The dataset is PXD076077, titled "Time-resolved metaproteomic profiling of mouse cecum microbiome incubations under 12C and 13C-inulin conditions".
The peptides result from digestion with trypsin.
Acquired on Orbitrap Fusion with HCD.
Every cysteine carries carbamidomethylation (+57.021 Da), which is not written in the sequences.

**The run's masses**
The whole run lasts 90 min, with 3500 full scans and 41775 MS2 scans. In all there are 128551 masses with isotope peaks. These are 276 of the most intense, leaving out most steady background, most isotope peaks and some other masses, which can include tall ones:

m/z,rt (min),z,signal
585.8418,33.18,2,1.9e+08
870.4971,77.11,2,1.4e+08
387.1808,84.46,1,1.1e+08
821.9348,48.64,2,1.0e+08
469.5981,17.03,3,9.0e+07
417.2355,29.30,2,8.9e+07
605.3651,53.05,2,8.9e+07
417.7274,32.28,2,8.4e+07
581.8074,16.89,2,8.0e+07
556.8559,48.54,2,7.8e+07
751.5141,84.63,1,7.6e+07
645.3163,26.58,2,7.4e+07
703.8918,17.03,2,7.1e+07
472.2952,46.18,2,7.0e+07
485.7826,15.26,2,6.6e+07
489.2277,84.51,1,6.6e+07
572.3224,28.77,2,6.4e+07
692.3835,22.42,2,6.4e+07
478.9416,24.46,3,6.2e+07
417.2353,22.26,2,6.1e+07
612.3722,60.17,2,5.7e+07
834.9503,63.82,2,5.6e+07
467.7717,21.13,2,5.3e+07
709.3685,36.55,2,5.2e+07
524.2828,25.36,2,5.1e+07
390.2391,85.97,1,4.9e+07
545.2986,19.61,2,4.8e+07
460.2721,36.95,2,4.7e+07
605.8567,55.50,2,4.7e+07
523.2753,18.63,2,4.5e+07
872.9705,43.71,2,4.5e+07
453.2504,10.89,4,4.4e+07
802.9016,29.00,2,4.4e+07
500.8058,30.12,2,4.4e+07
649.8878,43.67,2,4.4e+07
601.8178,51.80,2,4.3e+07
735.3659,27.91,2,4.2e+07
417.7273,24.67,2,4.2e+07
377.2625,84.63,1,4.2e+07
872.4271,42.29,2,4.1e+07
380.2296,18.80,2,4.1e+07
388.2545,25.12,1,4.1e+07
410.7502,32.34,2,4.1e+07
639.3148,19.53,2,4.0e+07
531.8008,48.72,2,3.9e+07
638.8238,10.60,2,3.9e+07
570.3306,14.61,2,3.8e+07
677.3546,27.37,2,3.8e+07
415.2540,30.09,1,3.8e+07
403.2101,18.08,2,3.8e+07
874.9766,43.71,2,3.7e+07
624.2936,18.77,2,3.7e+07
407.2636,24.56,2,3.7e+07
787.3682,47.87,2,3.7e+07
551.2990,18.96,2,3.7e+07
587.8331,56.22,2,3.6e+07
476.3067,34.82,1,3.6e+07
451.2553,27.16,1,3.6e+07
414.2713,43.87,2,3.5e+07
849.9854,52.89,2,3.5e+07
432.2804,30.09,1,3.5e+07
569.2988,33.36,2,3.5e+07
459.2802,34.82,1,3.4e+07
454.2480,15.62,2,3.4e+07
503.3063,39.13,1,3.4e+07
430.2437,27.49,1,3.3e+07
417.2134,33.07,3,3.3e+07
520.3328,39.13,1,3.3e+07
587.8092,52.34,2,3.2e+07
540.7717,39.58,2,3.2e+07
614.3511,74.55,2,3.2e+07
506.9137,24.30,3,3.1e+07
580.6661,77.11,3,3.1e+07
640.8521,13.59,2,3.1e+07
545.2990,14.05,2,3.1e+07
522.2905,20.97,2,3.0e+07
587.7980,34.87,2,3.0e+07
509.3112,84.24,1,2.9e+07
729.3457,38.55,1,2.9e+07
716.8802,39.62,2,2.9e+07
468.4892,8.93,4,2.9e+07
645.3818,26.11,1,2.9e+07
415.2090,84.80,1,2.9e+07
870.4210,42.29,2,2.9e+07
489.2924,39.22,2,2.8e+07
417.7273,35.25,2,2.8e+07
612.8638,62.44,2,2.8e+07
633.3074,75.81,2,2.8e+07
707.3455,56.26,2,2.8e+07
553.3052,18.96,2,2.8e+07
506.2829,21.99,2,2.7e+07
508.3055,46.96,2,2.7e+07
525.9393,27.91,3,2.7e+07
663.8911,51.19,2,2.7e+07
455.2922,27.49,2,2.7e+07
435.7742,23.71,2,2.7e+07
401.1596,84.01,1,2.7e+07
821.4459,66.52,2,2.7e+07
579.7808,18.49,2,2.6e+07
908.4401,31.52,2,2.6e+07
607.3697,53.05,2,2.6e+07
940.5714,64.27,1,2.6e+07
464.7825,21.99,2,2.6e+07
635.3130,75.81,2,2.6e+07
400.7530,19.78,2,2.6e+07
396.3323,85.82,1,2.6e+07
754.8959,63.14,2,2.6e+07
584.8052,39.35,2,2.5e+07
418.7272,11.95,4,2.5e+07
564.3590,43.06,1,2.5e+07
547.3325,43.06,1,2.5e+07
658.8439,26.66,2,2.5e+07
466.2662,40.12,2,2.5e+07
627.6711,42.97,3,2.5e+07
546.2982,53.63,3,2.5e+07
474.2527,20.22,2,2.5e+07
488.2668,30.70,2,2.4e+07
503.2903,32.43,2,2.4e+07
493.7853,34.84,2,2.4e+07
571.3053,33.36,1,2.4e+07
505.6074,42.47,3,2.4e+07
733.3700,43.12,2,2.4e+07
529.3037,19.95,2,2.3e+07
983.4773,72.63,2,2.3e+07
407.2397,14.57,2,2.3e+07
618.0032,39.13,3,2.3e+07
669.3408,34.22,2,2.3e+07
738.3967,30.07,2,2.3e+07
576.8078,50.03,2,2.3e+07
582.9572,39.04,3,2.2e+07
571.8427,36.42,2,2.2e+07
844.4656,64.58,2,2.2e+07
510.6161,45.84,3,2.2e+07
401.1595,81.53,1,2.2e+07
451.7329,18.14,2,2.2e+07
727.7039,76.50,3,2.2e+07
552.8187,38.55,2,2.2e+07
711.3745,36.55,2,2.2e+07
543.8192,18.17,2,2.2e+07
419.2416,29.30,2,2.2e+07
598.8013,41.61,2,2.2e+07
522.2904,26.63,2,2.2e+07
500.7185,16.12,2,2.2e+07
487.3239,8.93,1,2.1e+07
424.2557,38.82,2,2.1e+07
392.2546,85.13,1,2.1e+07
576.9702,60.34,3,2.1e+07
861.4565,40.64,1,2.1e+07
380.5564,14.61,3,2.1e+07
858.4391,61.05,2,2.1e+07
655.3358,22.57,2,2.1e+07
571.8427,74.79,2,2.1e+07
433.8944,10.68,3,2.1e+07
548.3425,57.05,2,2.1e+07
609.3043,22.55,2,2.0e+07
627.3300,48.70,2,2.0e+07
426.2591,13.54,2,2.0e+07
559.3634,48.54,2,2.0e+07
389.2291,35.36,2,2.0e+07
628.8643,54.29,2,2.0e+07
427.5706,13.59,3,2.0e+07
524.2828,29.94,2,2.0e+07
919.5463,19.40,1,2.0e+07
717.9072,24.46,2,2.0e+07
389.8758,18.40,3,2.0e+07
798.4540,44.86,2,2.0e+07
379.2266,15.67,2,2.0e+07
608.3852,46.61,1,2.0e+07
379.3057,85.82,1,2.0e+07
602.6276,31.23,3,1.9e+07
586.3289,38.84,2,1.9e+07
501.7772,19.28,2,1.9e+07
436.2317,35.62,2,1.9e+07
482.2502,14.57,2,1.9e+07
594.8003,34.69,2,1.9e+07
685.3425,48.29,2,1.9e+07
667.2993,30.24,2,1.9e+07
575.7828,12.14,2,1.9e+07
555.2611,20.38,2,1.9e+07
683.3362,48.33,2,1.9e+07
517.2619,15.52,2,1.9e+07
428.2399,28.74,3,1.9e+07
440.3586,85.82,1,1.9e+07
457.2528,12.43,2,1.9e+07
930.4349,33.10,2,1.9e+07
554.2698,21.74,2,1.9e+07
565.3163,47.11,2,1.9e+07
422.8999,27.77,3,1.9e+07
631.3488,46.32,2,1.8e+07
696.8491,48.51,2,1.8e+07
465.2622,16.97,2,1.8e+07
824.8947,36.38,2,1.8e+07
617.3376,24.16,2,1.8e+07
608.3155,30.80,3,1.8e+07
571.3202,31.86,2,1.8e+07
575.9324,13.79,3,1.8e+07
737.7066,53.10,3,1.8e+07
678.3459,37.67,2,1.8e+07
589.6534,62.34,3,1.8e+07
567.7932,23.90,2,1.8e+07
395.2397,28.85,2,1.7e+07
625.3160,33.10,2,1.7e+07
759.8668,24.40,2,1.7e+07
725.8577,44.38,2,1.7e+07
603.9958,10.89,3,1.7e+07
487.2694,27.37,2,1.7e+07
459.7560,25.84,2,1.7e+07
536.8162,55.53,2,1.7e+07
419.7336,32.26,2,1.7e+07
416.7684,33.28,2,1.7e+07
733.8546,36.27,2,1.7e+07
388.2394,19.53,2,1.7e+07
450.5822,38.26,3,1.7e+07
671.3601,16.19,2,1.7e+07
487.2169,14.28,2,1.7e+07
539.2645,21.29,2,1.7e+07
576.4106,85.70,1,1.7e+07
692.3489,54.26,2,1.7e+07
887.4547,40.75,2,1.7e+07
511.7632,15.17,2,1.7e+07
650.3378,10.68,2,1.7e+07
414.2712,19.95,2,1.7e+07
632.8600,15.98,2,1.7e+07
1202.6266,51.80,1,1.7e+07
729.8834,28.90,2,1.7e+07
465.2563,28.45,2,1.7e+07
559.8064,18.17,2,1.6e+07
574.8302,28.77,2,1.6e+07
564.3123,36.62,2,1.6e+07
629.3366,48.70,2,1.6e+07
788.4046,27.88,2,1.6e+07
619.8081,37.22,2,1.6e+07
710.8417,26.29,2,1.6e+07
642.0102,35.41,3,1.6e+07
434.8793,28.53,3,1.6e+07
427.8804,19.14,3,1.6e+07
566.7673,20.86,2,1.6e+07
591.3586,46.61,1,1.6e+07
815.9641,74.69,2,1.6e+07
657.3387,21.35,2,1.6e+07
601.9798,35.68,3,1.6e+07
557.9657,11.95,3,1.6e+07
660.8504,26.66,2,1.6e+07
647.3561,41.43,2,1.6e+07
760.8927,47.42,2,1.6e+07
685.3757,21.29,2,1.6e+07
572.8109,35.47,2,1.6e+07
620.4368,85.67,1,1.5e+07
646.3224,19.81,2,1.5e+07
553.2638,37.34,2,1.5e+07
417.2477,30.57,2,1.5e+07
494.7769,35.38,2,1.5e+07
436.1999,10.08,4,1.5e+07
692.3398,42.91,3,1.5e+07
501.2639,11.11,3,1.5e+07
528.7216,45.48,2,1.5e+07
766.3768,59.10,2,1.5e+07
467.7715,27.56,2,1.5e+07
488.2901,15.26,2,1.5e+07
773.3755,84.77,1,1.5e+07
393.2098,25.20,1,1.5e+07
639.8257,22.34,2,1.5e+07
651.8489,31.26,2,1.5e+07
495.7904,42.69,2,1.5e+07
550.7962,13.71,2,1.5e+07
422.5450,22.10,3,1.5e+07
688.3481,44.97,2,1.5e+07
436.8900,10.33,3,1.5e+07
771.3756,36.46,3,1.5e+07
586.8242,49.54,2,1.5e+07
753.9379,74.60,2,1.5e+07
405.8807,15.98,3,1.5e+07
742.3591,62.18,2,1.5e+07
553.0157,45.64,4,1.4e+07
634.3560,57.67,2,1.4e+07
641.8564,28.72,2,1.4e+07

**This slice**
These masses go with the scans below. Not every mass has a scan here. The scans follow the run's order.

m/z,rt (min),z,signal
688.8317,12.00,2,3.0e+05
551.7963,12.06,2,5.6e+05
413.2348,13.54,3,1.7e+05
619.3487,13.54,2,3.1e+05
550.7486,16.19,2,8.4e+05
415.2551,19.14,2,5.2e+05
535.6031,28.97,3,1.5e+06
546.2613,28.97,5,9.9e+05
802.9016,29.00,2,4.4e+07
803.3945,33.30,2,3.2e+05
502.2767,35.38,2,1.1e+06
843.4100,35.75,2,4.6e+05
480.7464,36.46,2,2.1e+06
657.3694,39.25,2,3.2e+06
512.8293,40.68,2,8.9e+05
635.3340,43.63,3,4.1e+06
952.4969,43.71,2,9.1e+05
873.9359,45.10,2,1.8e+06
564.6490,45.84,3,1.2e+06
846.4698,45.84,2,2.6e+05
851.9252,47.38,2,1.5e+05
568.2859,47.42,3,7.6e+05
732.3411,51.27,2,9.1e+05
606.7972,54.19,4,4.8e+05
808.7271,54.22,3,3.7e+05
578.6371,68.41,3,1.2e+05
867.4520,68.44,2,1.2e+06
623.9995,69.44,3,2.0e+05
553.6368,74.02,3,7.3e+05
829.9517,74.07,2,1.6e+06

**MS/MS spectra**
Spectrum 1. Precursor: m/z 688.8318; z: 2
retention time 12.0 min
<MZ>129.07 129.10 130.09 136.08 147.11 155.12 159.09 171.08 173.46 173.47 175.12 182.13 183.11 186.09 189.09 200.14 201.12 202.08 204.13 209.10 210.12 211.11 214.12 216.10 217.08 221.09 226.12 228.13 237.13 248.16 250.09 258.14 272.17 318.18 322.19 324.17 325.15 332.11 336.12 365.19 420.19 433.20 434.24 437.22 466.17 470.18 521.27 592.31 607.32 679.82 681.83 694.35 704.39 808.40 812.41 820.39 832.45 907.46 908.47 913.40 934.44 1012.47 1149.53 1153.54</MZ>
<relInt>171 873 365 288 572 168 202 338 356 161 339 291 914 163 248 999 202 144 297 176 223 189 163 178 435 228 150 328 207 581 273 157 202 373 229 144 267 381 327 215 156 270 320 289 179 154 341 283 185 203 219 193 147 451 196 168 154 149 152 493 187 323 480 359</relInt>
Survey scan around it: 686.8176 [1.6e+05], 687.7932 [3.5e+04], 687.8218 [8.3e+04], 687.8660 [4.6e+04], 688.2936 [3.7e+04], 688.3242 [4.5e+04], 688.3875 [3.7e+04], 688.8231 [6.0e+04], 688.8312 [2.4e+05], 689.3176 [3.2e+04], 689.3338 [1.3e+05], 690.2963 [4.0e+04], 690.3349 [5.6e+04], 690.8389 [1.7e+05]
Ion assignments:
147.11	y1
248.16	y2
434.24	y3
521.27	y4
592.31	y5
820.39	y7
934.44	y8
1149.53	y10
228.13	b2
129.10	y1-H2O
130.09	y1-NH3
210.12	b2-H2O
211.11	b2-NH3
324.17	b3-H2O
325.15	b3-NH3
200.14	a2
679.82	parent-H2O^2+
159.09	immonium W
Interpretation: QVNTNNNASWTK
Reliability: 99%

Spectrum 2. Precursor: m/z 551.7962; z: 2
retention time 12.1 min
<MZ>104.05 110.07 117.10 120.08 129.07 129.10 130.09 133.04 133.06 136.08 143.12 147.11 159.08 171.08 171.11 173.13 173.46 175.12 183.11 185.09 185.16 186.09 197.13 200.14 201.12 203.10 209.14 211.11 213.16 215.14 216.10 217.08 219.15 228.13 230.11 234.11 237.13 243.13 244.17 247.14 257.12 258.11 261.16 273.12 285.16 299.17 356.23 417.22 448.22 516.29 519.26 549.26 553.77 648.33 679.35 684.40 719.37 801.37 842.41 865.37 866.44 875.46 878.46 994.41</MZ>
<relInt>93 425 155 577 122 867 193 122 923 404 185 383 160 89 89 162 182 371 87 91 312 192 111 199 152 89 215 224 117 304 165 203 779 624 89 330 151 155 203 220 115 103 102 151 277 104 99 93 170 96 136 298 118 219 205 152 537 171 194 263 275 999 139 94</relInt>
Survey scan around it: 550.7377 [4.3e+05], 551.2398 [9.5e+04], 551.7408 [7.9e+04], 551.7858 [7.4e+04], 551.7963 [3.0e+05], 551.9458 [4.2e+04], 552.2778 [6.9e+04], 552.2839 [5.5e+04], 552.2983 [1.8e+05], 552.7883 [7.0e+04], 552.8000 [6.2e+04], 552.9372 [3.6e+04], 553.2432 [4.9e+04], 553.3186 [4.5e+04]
Ion assignments:
175.12	y1
448.22	y4
549.26	y5
648.33	y6
719.37	y7
875.46	y9
228.13	b2
285.16	b3
211.11	b2-NH3
200.14	a2
Interpretation: VQGVAVTGSER
Reliability: 99%

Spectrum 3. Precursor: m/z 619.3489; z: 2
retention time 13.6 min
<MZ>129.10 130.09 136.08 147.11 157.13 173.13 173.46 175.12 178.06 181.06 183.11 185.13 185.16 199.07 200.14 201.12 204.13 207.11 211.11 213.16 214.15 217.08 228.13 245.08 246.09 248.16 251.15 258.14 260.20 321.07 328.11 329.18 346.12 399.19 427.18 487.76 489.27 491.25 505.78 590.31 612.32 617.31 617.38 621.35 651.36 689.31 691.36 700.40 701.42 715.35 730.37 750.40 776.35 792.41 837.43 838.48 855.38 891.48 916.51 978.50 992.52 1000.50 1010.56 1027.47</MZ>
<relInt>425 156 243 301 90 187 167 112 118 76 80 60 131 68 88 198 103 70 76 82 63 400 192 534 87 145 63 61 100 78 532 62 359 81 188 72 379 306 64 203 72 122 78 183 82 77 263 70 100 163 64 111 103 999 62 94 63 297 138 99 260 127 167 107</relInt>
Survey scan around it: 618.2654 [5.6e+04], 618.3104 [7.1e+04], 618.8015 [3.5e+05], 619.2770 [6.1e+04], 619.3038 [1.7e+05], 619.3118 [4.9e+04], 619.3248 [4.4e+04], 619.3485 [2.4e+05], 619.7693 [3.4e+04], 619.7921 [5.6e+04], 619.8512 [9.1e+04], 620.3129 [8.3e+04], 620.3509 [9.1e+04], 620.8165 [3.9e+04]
Ion assignments:
147.11	y1
260.20	y2
701.42	y6
838.48	y7
1010.56	y9
505.78	y9^2+
228.13	b2
329.18	b3
978.50	b9
129.10	y1-H2O
130.09	y1-NH3
211.11	b2-NH3
200.14	a2
Interpretation: VQTAHEALQIK
Reliability: 90%

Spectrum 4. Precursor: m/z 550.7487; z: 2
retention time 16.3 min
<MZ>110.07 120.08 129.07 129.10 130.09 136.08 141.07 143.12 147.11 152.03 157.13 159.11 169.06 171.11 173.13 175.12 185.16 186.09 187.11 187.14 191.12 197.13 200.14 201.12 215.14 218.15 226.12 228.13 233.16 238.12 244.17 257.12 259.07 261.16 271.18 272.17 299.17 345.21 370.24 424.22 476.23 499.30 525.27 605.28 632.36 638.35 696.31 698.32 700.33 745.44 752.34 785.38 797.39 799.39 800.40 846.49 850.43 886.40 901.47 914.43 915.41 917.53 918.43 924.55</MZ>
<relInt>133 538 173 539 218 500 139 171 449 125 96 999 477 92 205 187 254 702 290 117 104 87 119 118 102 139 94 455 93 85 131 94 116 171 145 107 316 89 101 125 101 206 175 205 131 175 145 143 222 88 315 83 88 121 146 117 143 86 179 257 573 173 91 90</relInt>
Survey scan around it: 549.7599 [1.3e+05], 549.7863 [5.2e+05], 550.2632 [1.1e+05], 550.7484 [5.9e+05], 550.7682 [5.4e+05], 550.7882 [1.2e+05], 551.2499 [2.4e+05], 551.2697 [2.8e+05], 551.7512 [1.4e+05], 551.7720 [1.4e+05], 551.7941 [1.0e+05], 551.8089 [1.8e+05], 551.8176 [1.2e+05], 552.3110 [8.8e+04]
Ion assignments:
147.11	y1
218.15	y2
476.23	y4
605.28	y5
752.34	y6
915.41	y7
186.09	b2
129.10	y1-H2O
130.09	y1-NH3
200.14	y2-H2O
201.12	y2-NH3
169.06	b2-NH3
120.08	immonium F
136.08	immonium Y
Interpretation: GQYFEEEAK
Reliability: 99%
Likely co-fragmented peptide: SVEM[+15.9949]LTYNK (2+), giving b2 187.11, y2 261.16, y3 424.22, y4 525.27, y5 638.35, y6 785.38, y7 914.43

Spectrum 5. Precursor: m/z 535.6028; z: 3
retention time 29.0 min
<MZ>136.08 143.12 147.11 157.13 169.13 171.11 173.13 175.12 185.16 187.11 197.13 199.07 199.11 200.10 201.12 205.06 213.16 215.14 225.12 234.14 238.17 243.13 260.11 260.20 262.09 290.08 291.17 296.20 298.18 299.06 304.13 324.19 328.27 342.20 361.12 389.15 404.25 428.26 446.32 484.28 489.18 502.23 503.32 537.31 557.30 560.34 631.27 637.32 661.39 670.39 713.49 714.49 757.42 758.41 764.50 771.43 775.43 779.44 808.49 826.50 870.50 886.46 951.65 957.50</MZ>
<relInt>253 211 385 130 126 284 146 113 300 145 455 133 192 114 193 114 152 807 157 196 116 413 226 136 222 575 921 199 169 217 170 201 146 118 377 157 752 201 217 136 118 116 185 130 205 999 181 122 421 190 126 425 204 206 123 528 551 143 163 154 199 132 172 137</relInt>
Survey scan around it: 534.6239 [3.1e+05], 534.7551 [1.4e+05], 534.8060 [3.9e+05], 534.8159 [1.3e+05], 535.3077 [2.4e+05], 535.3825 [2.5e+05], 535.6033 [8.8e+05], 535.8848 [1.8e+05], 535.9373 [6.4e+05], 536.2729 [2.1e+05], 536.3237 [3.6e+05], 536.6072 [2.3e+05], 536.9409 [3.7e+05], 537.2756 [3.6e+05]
Ion assignments:
147.11	y1
234.14	y2
291.17	y3
404.25	y4
503.32	y5
560.34	y6
661.39	y7
775.43	y8
243.13	b2
342.20	b3
502.23	b4
631.27	b5
757.42	y8-H2O
758.41	y8-NH3
886.46	y9-NH3
957.50	y10-NH3
225.12	b2-H2O
324.19	b3-H2O
215.14	a2
143.12	int(IG-CO)
171.11	int(IG)
185.16	int(LV-CO)
200.10	int(AQ)
213.16	int(LV)
260.11	int(VC)
262.09	int(CE-CO)
290.08	int(CE)
361.12	int(CEA)
389.15	int(VCE)
489.18	int(CEAQ)
Interpretation: ELVCEAQNTGVIGSK
Reliability: 99%

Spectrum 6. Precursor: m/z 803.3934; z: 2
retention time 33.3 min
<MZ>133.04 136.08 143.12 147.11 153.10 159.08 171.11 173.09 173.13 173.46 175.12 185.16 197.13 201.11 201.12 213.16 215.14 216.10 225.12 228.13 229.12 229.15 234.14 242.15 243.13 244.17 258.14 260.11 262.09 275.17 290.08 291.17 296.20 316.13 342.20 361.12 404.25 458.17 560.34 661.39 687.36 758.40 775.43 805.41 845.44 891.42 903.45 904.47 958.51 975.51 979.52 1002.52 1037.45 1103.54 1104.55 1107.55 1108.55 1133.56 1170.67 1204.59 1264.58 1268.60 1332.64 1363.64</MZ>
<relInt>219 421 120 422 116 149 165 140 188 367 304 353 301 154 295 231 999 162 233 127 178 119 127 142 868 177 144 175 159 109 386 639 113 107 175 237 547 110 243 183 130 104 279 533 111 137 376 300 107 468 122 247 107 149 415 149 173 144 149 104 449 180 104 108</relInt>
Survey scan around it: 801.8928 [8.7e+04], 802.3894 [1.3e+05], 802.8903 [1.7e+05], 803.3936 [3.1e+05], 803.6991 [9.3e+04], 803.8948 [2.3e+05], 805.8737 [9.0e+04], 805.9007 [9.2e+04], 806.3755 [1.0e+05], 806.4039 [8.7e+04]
Relative to scan 5, the neutral mass is about 0.99 Da heavier. The peaks in common include scan 5's b3, y1, y2, y3, y4, y6, y7 and y8.
Ion assignments:
147.11	y1
234.14	y2
291.17	y3
404.25	y4
560.34	y6
661.39	y7
775.43	y8
904.47	y9
975.51	y10
1104.55	y11
1264.58	y12
1363.64	y13
243.13	b2
342.20	b3
758.40	y8-NH3
225.12	b2-H2O
215.14	a2
143.12	int(IG-CO)
159.08	int(TG)
171.11	int(IG)
185.16	int(LV-CO)
213.16	int(LV)
216.10	int(NT)
258.14	int(TGV)
260.11	int(VC)
262.09	int(CE-CO)
290.08	int(CE)
361.12	int(CEA)
133.04	immonium C(cam)
Interpretation: ELVCEAQ[+0.9840]NTGVIGSK
Reliability: 98%

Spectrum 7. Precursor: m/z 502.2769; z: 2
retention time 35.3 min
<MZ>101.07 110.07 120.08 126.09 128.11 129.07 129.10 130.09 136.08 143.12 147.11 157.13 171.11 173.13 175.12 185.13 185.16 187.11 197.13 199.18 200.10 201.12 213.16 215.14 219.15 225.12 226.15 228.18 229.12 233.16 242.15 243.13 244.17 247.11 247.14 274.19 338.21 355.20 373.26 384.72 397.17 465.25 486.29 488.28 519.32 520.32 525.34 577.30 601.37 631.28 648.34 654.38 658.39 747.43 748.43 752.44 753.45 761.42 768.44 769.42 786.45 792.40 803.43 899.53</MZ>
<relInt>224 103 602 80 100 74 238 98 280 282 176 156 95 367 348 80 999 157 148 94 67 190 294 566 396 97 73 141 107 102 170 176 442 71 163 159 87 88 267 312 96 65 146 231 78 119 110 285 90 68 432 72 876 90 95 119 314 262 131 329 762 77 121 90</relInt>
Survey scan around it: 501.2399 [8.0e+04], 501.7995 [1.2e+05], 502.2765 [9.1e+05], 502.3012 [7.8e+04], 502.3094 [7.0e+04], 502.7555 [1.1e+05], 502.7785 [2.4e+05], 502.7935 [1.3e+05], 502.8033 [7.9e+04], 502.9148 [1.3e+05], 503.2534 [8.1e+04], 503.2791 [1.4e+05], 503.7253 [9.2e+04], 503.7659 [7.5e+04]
Ion assignments:
147.11	y1
244.17	y2
577.30	y5
648.34	y6
761.42	y7
243.13	b2
129.10	y1-H2O
130.09	y1-NH3
226.15	y2-H2O
355.20	y3-H2O
225.12	b2-H2O
338.21	b3-H2O
215.14	a2
242.15	int(IAG)
120.08	immonium F
Interpretation: EIIAGFEPK
Reliability: 99%

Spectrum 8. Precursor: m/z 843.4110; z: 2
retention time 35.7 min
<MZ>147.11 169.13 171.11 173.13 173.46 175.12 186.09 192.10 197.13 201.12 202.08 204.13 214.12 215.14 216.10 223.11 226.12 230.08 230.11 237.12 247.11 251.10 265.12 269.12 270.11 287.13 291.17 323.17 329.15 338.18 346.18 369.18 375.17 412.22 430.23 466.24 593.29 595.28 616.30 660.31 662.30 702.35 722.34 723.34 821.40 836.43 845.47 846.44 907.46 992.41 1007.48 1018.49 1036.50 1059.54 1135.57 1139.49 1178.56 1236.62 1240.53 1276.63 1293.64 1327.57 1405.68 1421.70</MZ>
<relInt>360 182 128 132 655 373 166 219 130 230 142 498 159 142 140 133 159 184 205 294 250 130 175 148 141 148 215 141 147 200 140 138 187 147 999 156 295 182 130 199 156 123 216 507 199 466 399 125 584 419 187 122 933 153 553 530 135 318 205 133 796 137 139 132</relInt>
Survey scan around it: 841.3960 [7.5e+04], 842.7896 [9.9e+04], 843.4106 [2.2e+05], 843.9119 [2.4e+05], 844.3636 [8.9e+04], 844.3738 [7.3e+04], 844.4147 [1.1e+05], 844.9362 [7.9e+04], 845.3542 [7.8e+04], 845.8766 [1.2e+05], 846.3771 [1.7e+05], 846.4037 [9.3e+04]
Ion assignments:
175.12	y1
338.18	y2
466.24	y3
595.28	y4
723.34	y5
836.43	y6
907.46	y7
1036.50	y8
1135.57	y9
1236.62	y10
1293.64	y11
1421.70	y12
265.12	b2
1018.49	y8-H2O
702.35	y12-H2O^2+
247.11	b2-H2O
375.17	b3-H2O
237.12	a2
269.12	int(TQG-H2O)
287.13	int(TQG)
Interpretation: YTQGTVEALQEQYR
Reliability: 99%

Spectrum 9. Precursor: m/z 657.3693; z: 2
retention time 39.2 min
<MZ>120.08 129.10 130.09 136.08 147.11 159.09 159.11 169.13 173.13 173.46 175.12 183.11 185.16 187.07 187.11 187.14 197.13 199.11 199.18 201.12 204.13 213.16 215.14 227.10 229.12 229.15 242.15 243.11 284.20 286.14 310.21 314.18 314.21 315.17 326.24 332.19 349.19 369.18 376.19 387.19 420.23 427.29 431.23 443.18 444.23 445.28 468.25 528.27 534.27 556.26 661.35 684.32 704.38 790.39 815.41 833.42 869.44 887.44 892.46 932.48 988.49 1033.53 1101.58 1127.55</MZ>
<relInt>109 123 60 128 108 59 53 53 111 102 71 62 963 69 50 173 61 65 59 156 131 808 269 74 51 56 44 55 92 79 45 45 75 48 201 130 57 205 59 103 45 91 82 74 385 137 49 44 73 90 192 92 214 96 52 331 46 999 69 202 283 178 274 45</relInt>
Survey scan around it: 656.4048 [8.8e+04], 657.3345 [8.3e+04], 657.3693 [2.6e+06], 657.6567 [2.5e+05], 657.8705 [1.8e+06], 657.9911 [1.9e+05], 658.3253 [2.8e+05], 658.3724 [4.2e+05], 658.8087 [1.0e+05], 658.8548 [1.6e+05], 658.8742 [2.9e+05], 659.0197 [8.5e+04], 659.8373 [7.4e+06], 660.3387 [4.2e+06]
Ion assignments:
147.11	y1
204.13	y2
332.19	y3
445.28	y4
661.35	y6
790.39	y7
887.44	y8
444.23	y8^2+
988.49	y9
1101.58	y10
213.16	b2
326.24	b3
427.29	b4
129.10	y1-H2O
130.09	y1-NH3
187.11	y2-NH3
314.18	y3-H2O
315.17	y3-NH3
387.19	y7-NH3^2+
869.44	y8-H2O
185.16	a2
187.14	int(LT-CO)
197.13	int(LT-H2O)
199.11	int(TP)
215.14	int(LT)
227.10	int(PE)
242.15	int(IQ)
314.21	int(VLT)
443.18	int(PESE)
556.26	int(PESEI)
684.32	int(PESEIQ)
Interpretation: LVLTPESEIQGK
Reliability: 50%
Competing matches: LVLTPESELQGK 50%
These differ only by I and L, which have the same mass.

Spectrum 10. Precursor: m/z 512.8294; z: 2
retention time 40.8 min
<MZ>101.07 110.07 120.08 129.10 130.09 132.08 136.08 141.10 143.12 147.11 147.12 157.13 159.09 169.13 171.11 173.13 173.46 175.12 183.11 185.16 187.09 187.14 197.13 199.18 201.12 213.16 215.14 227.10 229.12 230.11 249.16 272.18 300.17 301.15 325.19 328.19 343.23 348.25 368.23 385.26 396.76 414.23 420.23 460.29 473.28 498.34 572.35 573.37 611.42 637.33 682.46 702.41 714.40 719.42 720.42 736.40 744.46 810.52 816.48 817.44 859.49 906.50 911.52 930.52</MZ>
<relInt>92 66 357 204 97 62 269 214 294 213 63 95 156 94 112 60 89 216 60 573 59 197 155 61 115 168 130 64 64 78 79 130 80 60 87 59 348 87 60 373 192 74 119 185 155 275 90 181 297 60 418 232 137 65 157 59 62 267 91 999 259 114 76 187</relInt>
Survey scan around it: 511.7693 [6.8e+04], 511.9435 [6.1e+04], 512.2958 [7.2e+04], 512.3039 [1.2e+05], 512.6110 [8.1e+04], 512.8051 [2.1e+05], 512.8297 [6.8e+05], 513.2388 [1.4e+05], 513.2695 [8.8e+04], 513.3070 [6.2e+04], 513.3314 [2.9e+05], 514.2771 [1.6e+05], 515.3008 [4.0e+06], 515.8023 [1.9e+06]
Ion assignments:
175.12	y1
385.26	y3
498.34	y4
611.42	y5
682.46	y6
810.52	y7
215.14	b2
414.23	b4
368.23	y3-NH3
197.13	b2-H2O
325.19	b3-H2O
720.42	b7-NH3
187.14	a2
301.15	int(TQA)
101.07	immonium Q
Interpretation: LTQAILPIR
Reliability: 99%

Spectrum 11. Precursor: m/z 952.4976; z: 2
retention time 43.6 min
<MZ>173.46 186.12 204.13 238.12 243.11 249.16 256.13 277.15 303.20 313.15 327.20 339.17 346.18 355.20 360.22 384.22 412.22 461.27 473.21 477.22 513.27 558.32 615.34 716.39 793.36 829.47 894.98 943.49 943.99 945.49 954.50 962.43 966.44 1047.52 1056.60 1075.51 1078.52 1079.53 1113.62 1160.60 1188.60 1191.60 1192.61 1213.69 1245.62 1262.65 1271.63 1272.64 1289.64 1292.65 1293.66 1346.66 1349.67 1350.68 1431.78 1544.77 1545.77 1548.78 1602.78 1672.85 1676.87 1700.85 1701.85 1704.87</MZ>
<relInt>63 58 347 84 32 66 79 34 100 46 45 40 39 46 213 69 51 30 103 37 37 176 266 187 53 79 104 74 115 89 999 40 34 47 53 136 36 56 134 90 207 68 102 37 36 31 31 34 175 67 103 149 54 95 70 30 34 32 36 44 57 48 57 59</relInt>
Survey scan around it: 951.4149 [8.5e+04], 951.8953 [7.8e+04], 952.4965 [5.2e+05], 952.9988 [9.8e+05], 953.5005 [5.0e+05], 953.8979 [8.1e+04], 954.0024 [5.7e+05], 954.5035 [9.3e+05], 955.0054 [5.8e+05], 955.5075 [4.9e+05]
Ion assignments:
204.13	y2
303.20	y3
360.22	y4
461.27	y5
558.32	y6
615.34	y7
716.39	y8
829.47	y9
1431.78	y15
894.98	y18^2+
473.21	b4
962.43	b9
1075.51	b10
1188.60	b11
1289.64	b12
1346.66	b13
1544.77	b15
1700.85	b17
186.12	y2-H2O
1271.63	b12-H2O
1047.52	a10
1160.60	a11
1672.85	a17
943.49	parent-H2O^2+
943.99	parent-NH3^2+
238.12	int(PTG-H2O)
256.13	int(PTG)
313.15	int(GPTG)
355.20	int(PTGV)
412.22	int(PTGVG)
1272.64	b12-H2O iso1
1545.77	b15 iso1
1701.85	b17 iso1
Interpretation: DSNRPTGSFLLTGPTGVGK
Reliability: 99%

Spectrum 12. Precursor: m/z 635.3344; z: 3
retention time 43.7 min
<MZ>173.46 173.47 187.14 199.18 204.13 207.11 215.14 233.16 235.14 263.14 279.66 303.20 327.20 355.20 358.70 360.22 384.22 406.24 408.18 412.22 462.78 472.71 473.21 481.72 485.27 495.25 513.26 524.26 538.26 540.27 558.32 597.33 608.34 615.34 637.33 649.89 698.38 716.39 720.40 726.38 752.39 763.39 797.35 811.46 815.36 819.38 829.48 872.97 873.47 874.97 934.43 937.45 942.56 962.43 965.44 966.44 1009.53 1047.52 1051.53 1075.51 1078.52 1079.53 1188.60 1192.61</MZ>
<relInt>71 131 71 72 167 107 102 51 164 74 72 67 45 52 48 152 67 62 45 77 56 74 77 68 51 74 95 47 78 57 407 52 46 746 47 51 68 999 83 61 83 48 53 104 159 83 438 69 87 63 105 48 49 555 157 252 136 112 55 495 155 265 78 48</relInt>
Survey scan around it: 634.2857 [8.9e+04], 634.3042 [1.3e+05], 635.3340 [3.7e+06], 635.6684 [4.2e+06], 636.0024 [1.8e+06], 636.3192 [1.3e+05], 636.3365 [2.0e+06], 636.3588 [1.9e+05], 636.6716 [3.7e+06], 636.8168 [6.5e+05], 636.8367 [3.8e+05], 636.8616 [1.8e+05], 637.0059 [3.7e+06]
Same neutral mass as scan 11, at another charge and at about the same time. Shared peaks include scan 11's b11, y2, y3, y4, y6, y7, y8 and y9.
Ion assignments:
204.13	y2
303.20	y3
360.22	y4
558.32	y6
279.66	y6^2+
615.34	y7
716.39	y8
358.70	y8^2+
829.48	y9
942.56	y10
473.21	b4
815.36	b8
408.18	b8^2+
962.43	b9
481.72	b9^2+
1075.51	b10
538.26	b10^2+
1188.60	b11
597.33	y7-H2O
698.38	y8-H2O
811.46	y9-H2O
406.24	y9-H2O^2+
462.78	y10-H2O^2+
608.34	y13-H2O^2+
797.35	b8-H2O
472.71	b9-H2O^2+
934.43	a9
1047.52	a10
187.14	int(LT-CO)
215.14	int(LT)
355.20	int(PTGV)
412.22	int(PTGVG)
Interpretation: DSNRPTGSFLLTGPTGVGK
Reliability: 99%

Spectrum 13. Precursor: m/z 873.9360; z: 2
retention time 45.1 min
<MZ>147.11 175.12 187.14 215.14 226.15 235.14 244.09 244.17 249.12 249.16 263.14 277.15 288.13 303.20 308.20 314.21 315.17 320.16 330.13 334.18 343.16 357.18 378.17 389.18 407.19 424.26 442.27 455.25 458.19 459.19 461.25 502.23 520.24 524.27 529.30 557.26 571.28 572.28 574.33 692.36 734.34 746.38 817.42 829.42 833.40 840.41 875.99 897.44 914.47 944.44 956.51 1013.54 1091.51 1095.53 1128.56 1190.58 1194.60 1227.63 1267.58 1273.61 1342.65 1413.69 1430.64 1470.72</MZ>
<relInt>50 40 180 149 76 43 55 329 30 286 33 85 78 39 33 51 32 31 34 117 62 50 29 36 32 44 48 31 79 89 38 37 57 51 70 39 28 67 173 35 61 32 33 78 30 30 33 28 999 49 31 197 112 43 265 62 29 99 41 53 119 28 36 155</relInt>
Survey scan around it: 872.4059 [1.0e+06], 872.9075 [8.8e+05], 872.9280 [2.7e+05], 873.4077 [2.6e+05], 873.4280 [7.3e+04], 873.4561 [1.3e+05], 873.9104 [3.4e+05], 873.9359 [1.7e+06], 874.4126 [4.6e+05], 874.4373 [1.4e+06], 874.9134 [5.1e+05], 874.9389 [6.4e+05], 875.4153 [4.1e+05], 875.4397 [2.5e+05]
Ion assignments:
175.12	y1
461.25	y5
574.33	y6
746.38	y8
817.42	y9
914.47	y10
1013.54	y11
1128.56	y12
1227.63	y13
1342.65	y14
1413.69	y15
1470.72	y16
277.15	b2
334.18	b3
520.24	b5
734.34	b7
833.40	b8
897.44	y10-NH3
502.23	b5-H2O
249.16	a2
244.09	int(GAD)
330.13	int(DVD)
343.16	int(GADV)
357.18	int(IGAD)
Interpretation: YIGADVDVPAGDIGTGAR
Reliability: 99%
Likely co-fragmented peptide: GTFTM[+15.9949]VFDHYSPTPK (2+), giving y1 147.11, y2 244.17, b4 407.19, y4 442.27, y5 529.30, y6 692.36, y7 829.42, y8 944.44, y9 1091.51, y10 1190.58

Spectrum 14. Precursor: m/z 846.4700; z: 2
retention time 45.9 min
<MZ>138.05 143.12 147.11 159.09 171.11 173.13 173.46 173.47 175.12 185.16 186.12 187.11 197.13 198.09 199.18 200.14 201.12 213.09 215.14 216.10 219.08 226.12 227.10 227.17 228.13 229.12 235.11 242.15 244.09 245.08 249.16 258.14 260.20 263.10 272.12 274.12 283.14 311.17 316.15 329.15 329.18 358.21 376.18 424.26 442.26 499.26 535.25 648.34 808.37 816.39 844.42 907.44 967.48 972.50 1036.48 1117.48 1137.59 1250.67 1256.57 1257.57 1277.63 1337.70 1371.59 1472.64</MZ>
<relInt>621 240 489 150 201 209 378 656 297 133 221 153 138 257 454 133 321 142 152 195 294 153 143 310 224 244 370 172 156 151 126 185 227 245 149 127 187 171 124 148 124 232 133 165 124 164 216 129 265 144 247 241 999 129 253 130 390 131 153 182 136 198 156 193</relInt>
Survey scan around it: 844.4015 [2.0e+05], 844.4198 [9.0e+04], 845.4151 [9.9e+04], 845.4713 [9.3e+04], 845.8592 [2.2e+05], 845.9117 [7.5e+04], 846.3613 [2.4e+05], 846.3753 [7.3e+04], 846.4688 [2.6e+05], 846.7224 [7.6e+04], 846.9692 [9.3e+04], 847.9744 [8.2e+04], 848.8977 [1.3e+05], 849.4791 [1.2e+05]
Ion assignments:
147.11	y1
499.26	y4
967.48	y8
1137.59	y10
1250.67	y11
1337.70	y12
227.17	b2
442.26	b4
424.26	b4-H2O
199.18	a2
258.14	int(SLG)
311.17	int(LQS-H2O)
329.18	int(LQS)
Interpretation: LLQSLGIPEELHQSK
Reliability: 99%

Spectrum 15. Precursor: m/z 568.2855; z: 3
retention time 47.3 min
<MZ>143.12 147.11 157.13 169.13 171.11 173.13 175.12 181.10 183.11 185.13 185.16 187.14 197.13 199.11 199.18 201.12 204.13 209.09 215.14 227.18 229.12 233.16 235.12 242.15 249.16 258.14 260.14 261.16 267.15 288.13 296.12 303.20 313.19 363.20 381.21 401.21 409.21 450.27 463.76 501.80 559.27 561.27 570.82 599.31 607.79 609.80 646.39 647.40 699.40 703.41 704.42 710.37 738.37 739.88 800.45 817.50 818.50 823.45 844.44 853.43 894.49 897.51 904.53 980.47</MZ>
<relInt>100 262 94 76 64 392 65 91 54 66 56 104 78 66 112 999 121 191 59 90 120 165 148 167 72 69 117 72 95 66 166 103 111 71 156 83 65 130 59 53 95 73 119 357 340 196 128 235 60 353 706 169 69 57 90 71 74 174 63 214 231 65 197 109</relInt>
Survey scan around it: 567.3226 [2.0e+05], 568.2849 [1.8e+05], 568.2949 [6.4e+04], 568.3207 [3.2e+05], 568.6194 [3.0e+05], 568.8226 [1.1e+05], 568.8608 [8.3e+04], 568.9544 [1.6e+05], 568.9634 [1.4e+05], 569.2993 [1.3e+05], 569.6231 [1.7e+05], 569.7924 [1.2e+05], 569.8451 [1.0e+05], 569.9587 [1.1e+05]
Ion assignments:
147.11	y1
980.47	y9
559.27	y10^2+
607.79	y11^2+
229.12	b2
258.14	y2-H2O
201.12	a2
Interpretation: DIFLPHNGDAYALEK
Reliability: 90%
Likely co-fragmented peptide: AGIALTDTFVK (2+), giving b3 242.15, b4 313.19, y6 710.37, y7 823.45, y8 894.49

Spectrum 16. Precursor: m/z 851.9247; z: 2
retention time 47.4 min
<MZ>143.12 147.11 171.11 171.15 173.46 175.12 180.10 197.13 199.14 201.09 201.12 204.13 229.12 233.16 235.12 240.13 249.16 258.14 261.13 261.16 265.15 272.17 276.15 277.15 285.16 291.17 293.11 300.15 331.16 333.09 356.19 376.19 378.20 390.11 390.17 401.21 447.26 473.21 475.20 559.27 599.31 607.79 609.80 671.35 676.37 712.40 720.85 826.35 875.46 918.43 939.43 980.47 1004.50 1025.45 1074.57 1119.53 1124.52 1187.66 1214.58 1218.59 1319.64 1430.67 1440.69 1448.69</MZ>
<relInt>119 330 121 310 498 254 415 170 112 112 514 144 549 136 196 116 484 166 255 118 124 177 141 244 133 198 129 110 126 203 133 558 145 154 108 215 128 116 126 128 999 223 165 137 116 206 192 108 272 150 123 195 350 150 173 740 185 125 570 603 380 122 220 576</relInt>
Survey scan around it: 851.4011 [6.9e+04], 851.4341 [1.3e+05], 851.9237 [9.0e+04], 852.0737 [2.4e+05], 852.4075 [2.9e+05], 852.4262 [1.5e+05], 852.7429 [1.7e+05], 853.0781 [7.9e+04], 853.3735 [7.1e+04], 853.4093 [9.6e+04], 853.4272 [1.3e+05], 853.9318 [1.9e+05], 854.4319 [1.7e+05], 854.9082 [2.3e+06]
The same neutral mass as scan 15, at another charge and at about the same time. The peaks in common include that scan's b2, y1, y9, y10^2+ and y11^2+.
Ion assignments:
147.11	y1
276.15	y2
980.47	y9
559.27	y10^2+
1214.58	y11
607.79	y11^2+
229.12	b2
376.19	b3
258.14	y2-H2O
676.37	y6-H2O
201.12	a2
Interpretation: DIFLPHNGDAYALEK
Reliability: 99%

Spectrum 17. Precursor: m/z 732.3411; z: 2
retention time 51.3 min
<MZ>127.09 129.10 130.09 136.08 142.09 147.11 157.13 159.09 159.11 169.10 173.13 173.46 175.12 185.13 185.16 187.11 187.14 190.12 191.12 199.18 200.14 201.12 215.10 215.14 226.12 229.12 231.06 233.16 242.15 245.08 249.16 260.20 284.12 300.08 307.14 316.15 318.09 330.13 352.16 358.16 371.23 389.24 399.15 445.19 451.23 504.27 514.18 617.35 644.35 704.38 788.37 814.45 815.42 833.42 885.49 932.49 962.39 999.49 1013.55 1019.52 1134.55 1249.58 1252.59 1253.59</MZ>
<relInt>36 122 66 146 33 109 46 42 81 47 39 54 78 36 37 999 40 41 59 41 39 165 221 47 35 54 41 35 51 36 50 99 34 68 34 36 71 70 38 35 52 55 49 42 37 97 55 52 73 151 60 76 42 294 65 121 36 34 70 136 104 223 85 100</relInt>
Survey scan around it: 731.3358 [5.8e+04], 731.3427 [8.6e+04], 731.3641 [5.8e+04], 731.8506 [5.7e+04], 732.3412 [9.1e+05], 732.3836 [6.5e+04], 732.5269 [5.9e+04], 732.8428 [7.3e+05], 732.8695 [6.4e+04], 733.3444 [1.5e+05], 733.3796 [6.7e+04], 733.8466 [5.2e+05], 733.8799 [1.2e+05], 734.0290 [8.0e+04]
Ion assignments:
147.11	y1
260.20	y2
389.24	y3
504.27	y4
617.35	y5
704.38	y6
833.42	y7
932.49	y8
1019.52	y9
1134.55	y10
1249.58	y11
215.10	b2
330.13	b3
129.10	y1-H2O
130.09	y1-NH3
371.23	y3-H2O
815.42	y7-H2O
514.18	b5-H2O
187.11	a2
173.13	int(SL-CO)
201.12	int(SL)
229.12	int(VE)
231.06	int(DD)
245.08	int(DE)
300.08	int(DDS-H2O)
316.15	int(SVE)
318.09	int(DDS)
358.16	int(LDE)
445.19	int(ESLD)
Interpretation: DVDDSVESLDELK
Reliability: 99%

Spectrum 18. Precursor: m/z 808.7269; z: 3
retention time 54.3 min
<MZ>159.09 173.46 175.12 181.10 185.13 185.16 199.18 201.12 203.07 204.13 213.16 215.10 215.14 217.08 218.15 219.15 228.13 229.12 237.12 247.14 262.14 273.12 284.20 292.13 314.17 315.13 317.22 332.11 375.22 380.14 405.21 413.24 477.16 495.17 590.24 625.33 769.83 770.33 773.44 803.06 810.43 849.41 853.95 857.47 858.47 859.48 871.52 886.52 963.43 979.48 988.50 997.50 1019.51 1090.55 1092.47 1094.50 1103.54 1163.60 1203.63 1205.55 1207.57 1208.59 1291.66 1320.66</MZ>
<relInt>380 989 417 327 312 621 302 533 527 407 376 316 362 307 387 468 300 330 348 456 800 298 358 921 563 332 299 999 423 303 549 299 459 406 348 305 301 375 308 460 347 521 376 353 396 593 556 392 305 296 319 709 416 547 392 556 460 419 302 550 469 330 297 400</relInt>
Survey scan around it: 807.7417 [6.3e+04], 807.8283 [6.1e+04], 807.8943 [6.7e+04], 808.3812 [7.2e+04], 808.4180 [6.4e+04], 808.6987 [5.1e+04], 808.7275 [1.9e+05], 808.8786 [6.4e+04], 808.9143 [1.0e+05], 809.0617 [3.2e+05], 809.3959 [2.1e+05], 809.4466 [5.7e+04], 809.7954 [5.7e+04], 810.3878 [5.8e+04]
Ion assignments:
262.14	y2
375.22	y3
773.44	y7
886.52	y8
853.95	y15^2+
997.50	y18^2+
203.07	b2
332.11	b3
769.83	b14^2+
988.50	y18-H2O^2+
803.06	parent-NH3^3+
413.24	int(IEGL)
770.33	b14^2+ iso1
Interpretation: SDEVDATHSPSFHQIEGLVIDK
Reliability: 90%

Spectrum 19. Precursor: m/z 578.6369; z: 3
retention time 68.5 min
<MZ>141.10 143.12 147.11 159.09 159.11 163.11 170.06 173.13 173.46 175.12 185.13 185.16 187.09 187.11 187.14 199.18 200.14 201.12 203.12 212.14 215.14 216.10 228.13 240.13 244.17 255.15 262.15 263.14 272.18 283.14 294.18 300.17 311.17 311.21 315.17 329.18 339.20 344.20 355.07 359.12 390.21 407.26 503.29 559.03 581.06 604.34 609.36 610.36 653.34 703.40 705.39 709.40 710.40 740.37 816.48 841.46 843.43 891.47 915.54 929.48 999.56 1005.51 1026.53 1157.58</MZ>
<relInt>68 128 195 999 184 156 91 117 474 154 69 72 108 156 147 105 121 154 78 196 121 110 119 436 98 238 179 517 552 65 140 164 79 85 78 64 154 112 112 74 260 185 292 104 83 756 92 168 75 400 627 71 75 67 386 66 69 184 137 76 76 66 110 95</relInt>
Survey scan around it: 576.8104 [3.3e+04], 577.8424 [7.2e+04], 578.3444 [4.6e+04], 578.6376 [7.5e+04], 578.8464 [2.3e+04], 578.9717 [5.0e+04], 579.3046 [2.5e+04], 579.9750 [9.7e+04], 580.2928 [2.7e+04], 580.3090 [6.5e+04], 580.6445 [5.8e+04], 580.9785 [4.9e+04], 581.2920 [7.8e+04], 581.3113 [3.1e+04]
Ion assignments:
175.12	y1
262.15	y2
390.21	y3
503.29	y4
604.34	y5
705.39	y6
891.47	y7
1005.51	y8
300.17	b2
843.43	b8
344.20	y6-H2O^2+
272.18	a2
216.10	int(GGT)
228.13	int(LGG)
311.17	int(LTN-H2O)
329.18	int(LTN)
159.09	immonium W
Interpretation: WLGGTLTNWTTIQSR
Reliability: 99%

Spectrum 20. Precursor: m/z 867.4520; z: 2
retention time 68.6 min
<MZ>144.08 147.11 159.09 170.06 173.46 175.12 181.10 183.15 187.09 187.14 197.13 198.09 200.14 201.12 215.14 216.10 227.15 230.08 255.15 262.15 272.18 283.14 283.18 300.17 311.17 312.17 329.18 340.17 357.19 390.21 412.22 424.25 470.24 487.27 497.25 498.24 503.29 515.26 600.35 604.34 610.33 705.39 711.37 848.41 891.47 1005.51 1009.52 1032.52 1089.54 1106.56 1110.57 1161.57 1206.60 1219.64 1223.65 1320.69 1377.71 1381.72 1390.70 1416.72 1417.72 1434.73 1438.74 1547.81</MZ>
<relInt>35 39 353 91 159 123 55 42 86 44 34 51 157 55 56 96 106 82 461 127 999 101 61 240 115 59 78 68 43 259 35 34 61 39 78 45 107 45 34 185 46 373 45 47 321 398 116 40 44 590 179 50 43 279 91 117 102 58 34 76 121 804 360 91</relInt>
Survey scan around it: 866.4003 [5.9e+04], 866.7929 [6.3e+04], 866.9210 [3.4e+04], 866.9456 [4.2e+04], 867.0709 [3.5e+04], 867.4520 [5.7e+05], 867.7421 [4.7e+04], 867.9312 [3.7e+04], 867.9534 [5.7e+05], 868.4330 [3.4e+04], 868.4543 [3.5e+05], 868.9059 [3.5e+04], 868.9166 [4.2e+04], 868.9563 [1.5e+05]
Same neutral mass as scan 19, at another charge and at about the same time. Shared peaks include that scan's y1, y2, y3, y4, y5, y6, y7 and y8.
Ion assignments:
175.12	y1
262.15	y2
390.21	y3
503.29	y4
604.34	y5
705.39	y6
891.47	y7
1005.51	y8
1106.56	y9
1219.64	y10
1320.69	y11
1377.71	y12
1434.73	y13
1547.81	y14
300.17	b2
357.19	b3
515.26	b5
1089.54	y9-NH3
1416.72	y13-H2O
497.25	b5-H2O
711.37	b7-H2O
272.18	a2
487.27	a5
187.14	int(TL-CO)
197.13	int(TL-H2O)
198.09	int(TN-H2O)
215.14	int(TL)
216.10	int(TN)
311.17	int(LTN-H2O)
329.18	int(LTN)
159.09	immonium W
1417.72	y13-H2O iso1
Interpretation: WLGGTLTNWTTIQSR
Reliability: 99%

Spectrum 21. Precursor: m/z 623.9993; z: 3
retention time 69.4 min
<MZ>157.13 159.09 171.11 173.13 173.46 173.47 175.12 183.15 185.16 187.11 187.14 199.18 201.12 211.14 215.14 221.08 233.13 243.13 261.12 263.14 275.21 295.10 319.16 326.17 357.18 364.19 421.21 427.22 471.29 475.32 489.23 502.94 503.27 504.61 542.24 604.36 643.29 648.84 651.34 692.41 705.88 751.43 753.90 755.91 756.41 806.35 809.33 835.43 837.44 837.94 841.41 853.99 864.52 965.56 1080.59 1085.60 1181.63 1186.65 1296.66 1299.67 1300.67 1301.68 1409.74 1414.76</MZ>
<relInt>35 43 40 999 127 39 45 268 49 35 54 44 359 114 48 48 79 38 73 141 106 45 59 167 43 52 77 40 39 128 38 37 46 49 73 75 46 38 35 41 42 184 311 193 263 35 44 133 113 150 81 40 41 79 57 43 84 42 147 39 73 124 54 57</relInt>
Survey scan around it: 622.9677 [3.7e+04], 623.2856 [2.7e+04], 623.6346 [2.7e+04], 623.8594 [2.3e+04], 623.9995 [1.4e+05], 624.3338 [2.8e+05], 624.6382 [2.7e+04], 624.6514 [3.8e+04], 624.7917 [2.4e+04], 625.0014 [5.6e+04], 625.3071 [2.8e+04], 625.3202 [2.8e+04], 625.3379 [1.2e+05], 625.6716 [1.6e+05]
Ion assignments:
275.21	y2
475.32	y4
604.36	y5
751.43	y6
864.52	y7
965.56	y8
1080.59	y9
1181.63	y10
1296.66	y11
648.84	y11^2+
1409.74	y12
753.90	y13^2+
502.94	y13^3+
835.43	y14^2+
201.12	b2
364.19	b3
173.13	a2
183.15	int(PL-CO)
187.14	int(TI-CO)
211.14	int(PL)
215.14	int(TI)
233.13	int(YP-CO)
261.12	int(YP)
326.17	int(PLD)
427.22	int(PLDT)
489.23	int(YPLD)
542.24	int(PLDTD)
643.29	int(PLDTDT)
503.27	y13^3+ iso1
Interpretation: SLYPLDTDTIFESIKK
Reliability: 50%
Competing matches: SLYPLDTDTIFESLKK 50%
These differ only by I and L, which have the same mass.

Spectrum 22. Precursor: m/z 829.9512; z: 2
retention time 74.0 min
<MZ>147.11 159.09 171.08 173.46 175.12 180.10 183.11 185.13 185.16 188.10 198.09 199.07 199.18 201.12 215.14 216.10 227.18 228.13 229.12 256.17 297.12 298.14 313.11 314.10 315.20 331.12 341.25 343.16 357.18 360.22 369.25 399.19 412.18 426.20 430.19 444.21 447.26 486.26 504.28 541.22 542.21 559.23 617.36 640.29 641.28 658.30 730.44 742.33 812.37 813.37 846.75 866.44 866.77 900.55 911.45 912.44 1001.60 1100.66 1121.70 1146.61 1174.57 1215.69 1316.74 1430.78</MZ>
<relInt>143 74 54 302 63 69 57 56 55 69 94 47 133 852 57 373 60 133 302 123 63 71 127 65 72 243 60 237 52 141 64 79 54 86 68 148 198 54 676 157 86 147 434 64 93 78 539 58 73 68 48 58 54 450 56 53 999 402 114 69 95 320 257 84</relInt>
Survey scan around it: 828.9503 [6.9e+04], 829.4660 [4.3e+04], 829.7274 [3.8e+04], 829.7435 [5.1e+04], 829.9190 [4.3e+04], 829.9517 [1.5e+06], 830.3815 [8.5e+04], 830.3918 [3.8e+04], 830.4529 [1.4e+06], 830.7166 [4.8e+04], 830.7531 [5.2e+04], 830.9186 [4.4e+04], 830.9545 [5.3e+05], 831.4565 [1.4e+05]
Ion assignments:
147.11	y1
360.22	y3
447.26	y4
504.28	y5
617.36	y6
730.44	y7
900.55	y9
1001.60	y10
1100.66	y11
1215.69	y12
1316.74	y13
1430.78	y14
229.12	b2
343.16	b3
444.21	b4
559.23	b5
658.30	b6
426.20	b4-H2O
541.22	b5-H2O
542.21	b5-NH3
640.29	b6-H2O
641.28	b6-NH3
742.33	b7-NH3
812.37	b8-H2O
813.37	b8-NH3
911.45	b9-H2O
912.44	b9-NH3
201.12	a2
188.10	int(NT-CO)
198.09	int(NT-H2O)
199.18	int(LL-CO)
216.10	int(NT)
227.18	int(LL)
228.13	int(LN)
313.11	int(NTD-H2O)
331.12	int(NTD)
430.19	int(NTDV)
Interpretation: DLNTDVTAVLLGSNVK
Reliability: 99%

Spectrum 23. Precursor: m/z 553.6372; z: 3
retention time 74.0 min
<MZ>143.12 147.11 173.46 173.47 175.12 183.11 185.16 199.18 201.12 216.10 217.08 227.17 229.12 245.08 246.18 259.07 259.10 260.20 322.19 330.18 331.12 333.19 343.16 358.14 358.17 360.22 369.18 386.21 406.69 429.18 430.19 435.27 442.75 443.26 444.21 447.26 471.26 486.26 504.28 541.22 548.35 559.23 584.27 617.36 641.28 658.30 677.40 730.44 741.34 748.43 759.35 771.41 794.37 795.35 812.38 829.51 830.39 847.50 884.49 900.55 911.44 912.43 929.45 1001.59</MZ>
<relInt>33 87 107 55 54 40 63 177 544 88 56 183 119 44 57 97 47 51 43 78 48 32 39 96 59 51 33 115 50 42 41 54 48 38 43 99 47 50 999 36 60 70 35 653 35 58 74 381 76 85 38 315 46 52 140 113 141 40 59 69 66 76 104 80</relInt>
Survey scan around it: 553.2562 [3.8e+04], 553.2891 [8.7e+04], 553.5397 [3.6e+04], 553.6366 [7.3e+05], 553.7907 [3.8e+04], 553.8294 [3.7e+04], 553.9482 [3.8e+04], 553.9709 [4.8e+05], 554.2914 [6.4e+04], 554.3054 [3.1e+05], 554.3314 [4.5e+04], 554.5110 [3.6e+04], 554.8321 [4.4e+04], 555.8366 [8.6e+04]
The same neutral mass as scan 22, at another charge and at about the same time. The peaks in common include scan 22's y1, y3, y4, y5, y6, y7, y9 and y10.
Ion assignments:
147.11	y1
246.18	y2
360.22	y3
447.26	y4
504.28	y5
617.36	y6
730.44	y7
829.51	y8
900.55	y9
1001.59	y10
229.12	b2
343.16	b3
444.21	b4
559.23	b5
658.30	b6
759.35	b7
830.39	b8
929.45	b9
486.26	y5-H2O
541.22	b5-H2O
641.28	b6-NH3
741.34	b7-H2O
812.38	b8-H2O
911.44	b9-H2O
912.43	b9-NH3
201.12	a2
199.18	int(LL-CO)
216.10	int(NT)
217.08	int(TD)
227.17	int(LL)
259.10	int(GSN)
331.12	int(NTD)
358.17	int(GSNV)
430.19	int(NTDV)
Interpretation: DLNTDVTAVLLGSNVK
Reliability: 99%

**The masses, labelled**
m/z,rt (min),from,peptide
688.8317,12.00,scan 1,QVNTNNNASWTK
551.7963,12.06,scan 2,VQGVAVTGSER
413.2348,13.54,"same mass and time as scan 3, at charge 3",VQTAHEALQIK
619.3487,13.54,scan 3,VQTAHEALQIK
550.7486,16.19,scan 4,GQYFEEEAK
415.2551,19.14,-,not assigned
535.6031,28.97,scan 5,ELVCEAQNTGVIGSK
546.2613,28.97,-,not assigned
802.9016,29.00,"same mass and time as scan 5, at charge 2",ELVCEAQNTGVIGSK
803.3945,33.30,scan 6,ELVCEAQ[+0.9840]NTGVIGSK
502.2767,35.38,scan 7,EIIAGFEPK
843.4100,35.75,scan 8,YTQGTVEALQEQYR
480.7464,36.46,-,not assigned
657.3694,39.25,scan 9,LVLTPESEIQGK (I or L uncertain)
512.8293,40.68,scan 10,LTQAILPIR
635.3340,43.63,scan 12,DSNRPTGSFLLTGPTGVGK
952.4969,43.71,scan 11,DSNRPTGSFLLTGPTGVGK
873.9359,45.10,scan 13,YIGADVDVPAGDIGTGAR
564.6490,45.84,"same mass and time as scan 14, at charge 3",LLQSLGIPEELHQSK
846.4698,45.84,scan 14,LLQSLGIPEELHQSK
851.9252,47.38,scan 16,DIFLPHNGDAYALEK
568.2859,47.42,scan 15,DIFLPHNGDAYALEK
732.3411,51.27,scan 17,DVDDSVESLDELK
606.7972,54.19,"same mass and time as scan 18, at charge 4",SDEVDATHSPSFHQIEGLVIDK
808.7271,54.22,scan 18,SDEVDATHSPSFHQIEGLVIDK
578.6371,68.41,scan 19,WLGGTLTNWTTIQSR
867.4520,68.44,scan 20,WLGGTLTNWTTIQSR
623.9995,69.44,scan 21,SLYPLDTDTIFESIKK (I or L uncertain)
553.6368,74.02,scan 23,DLNTDVTAVLLGSNVK
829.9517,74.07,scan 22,DLNTDVTAVLLGSNVK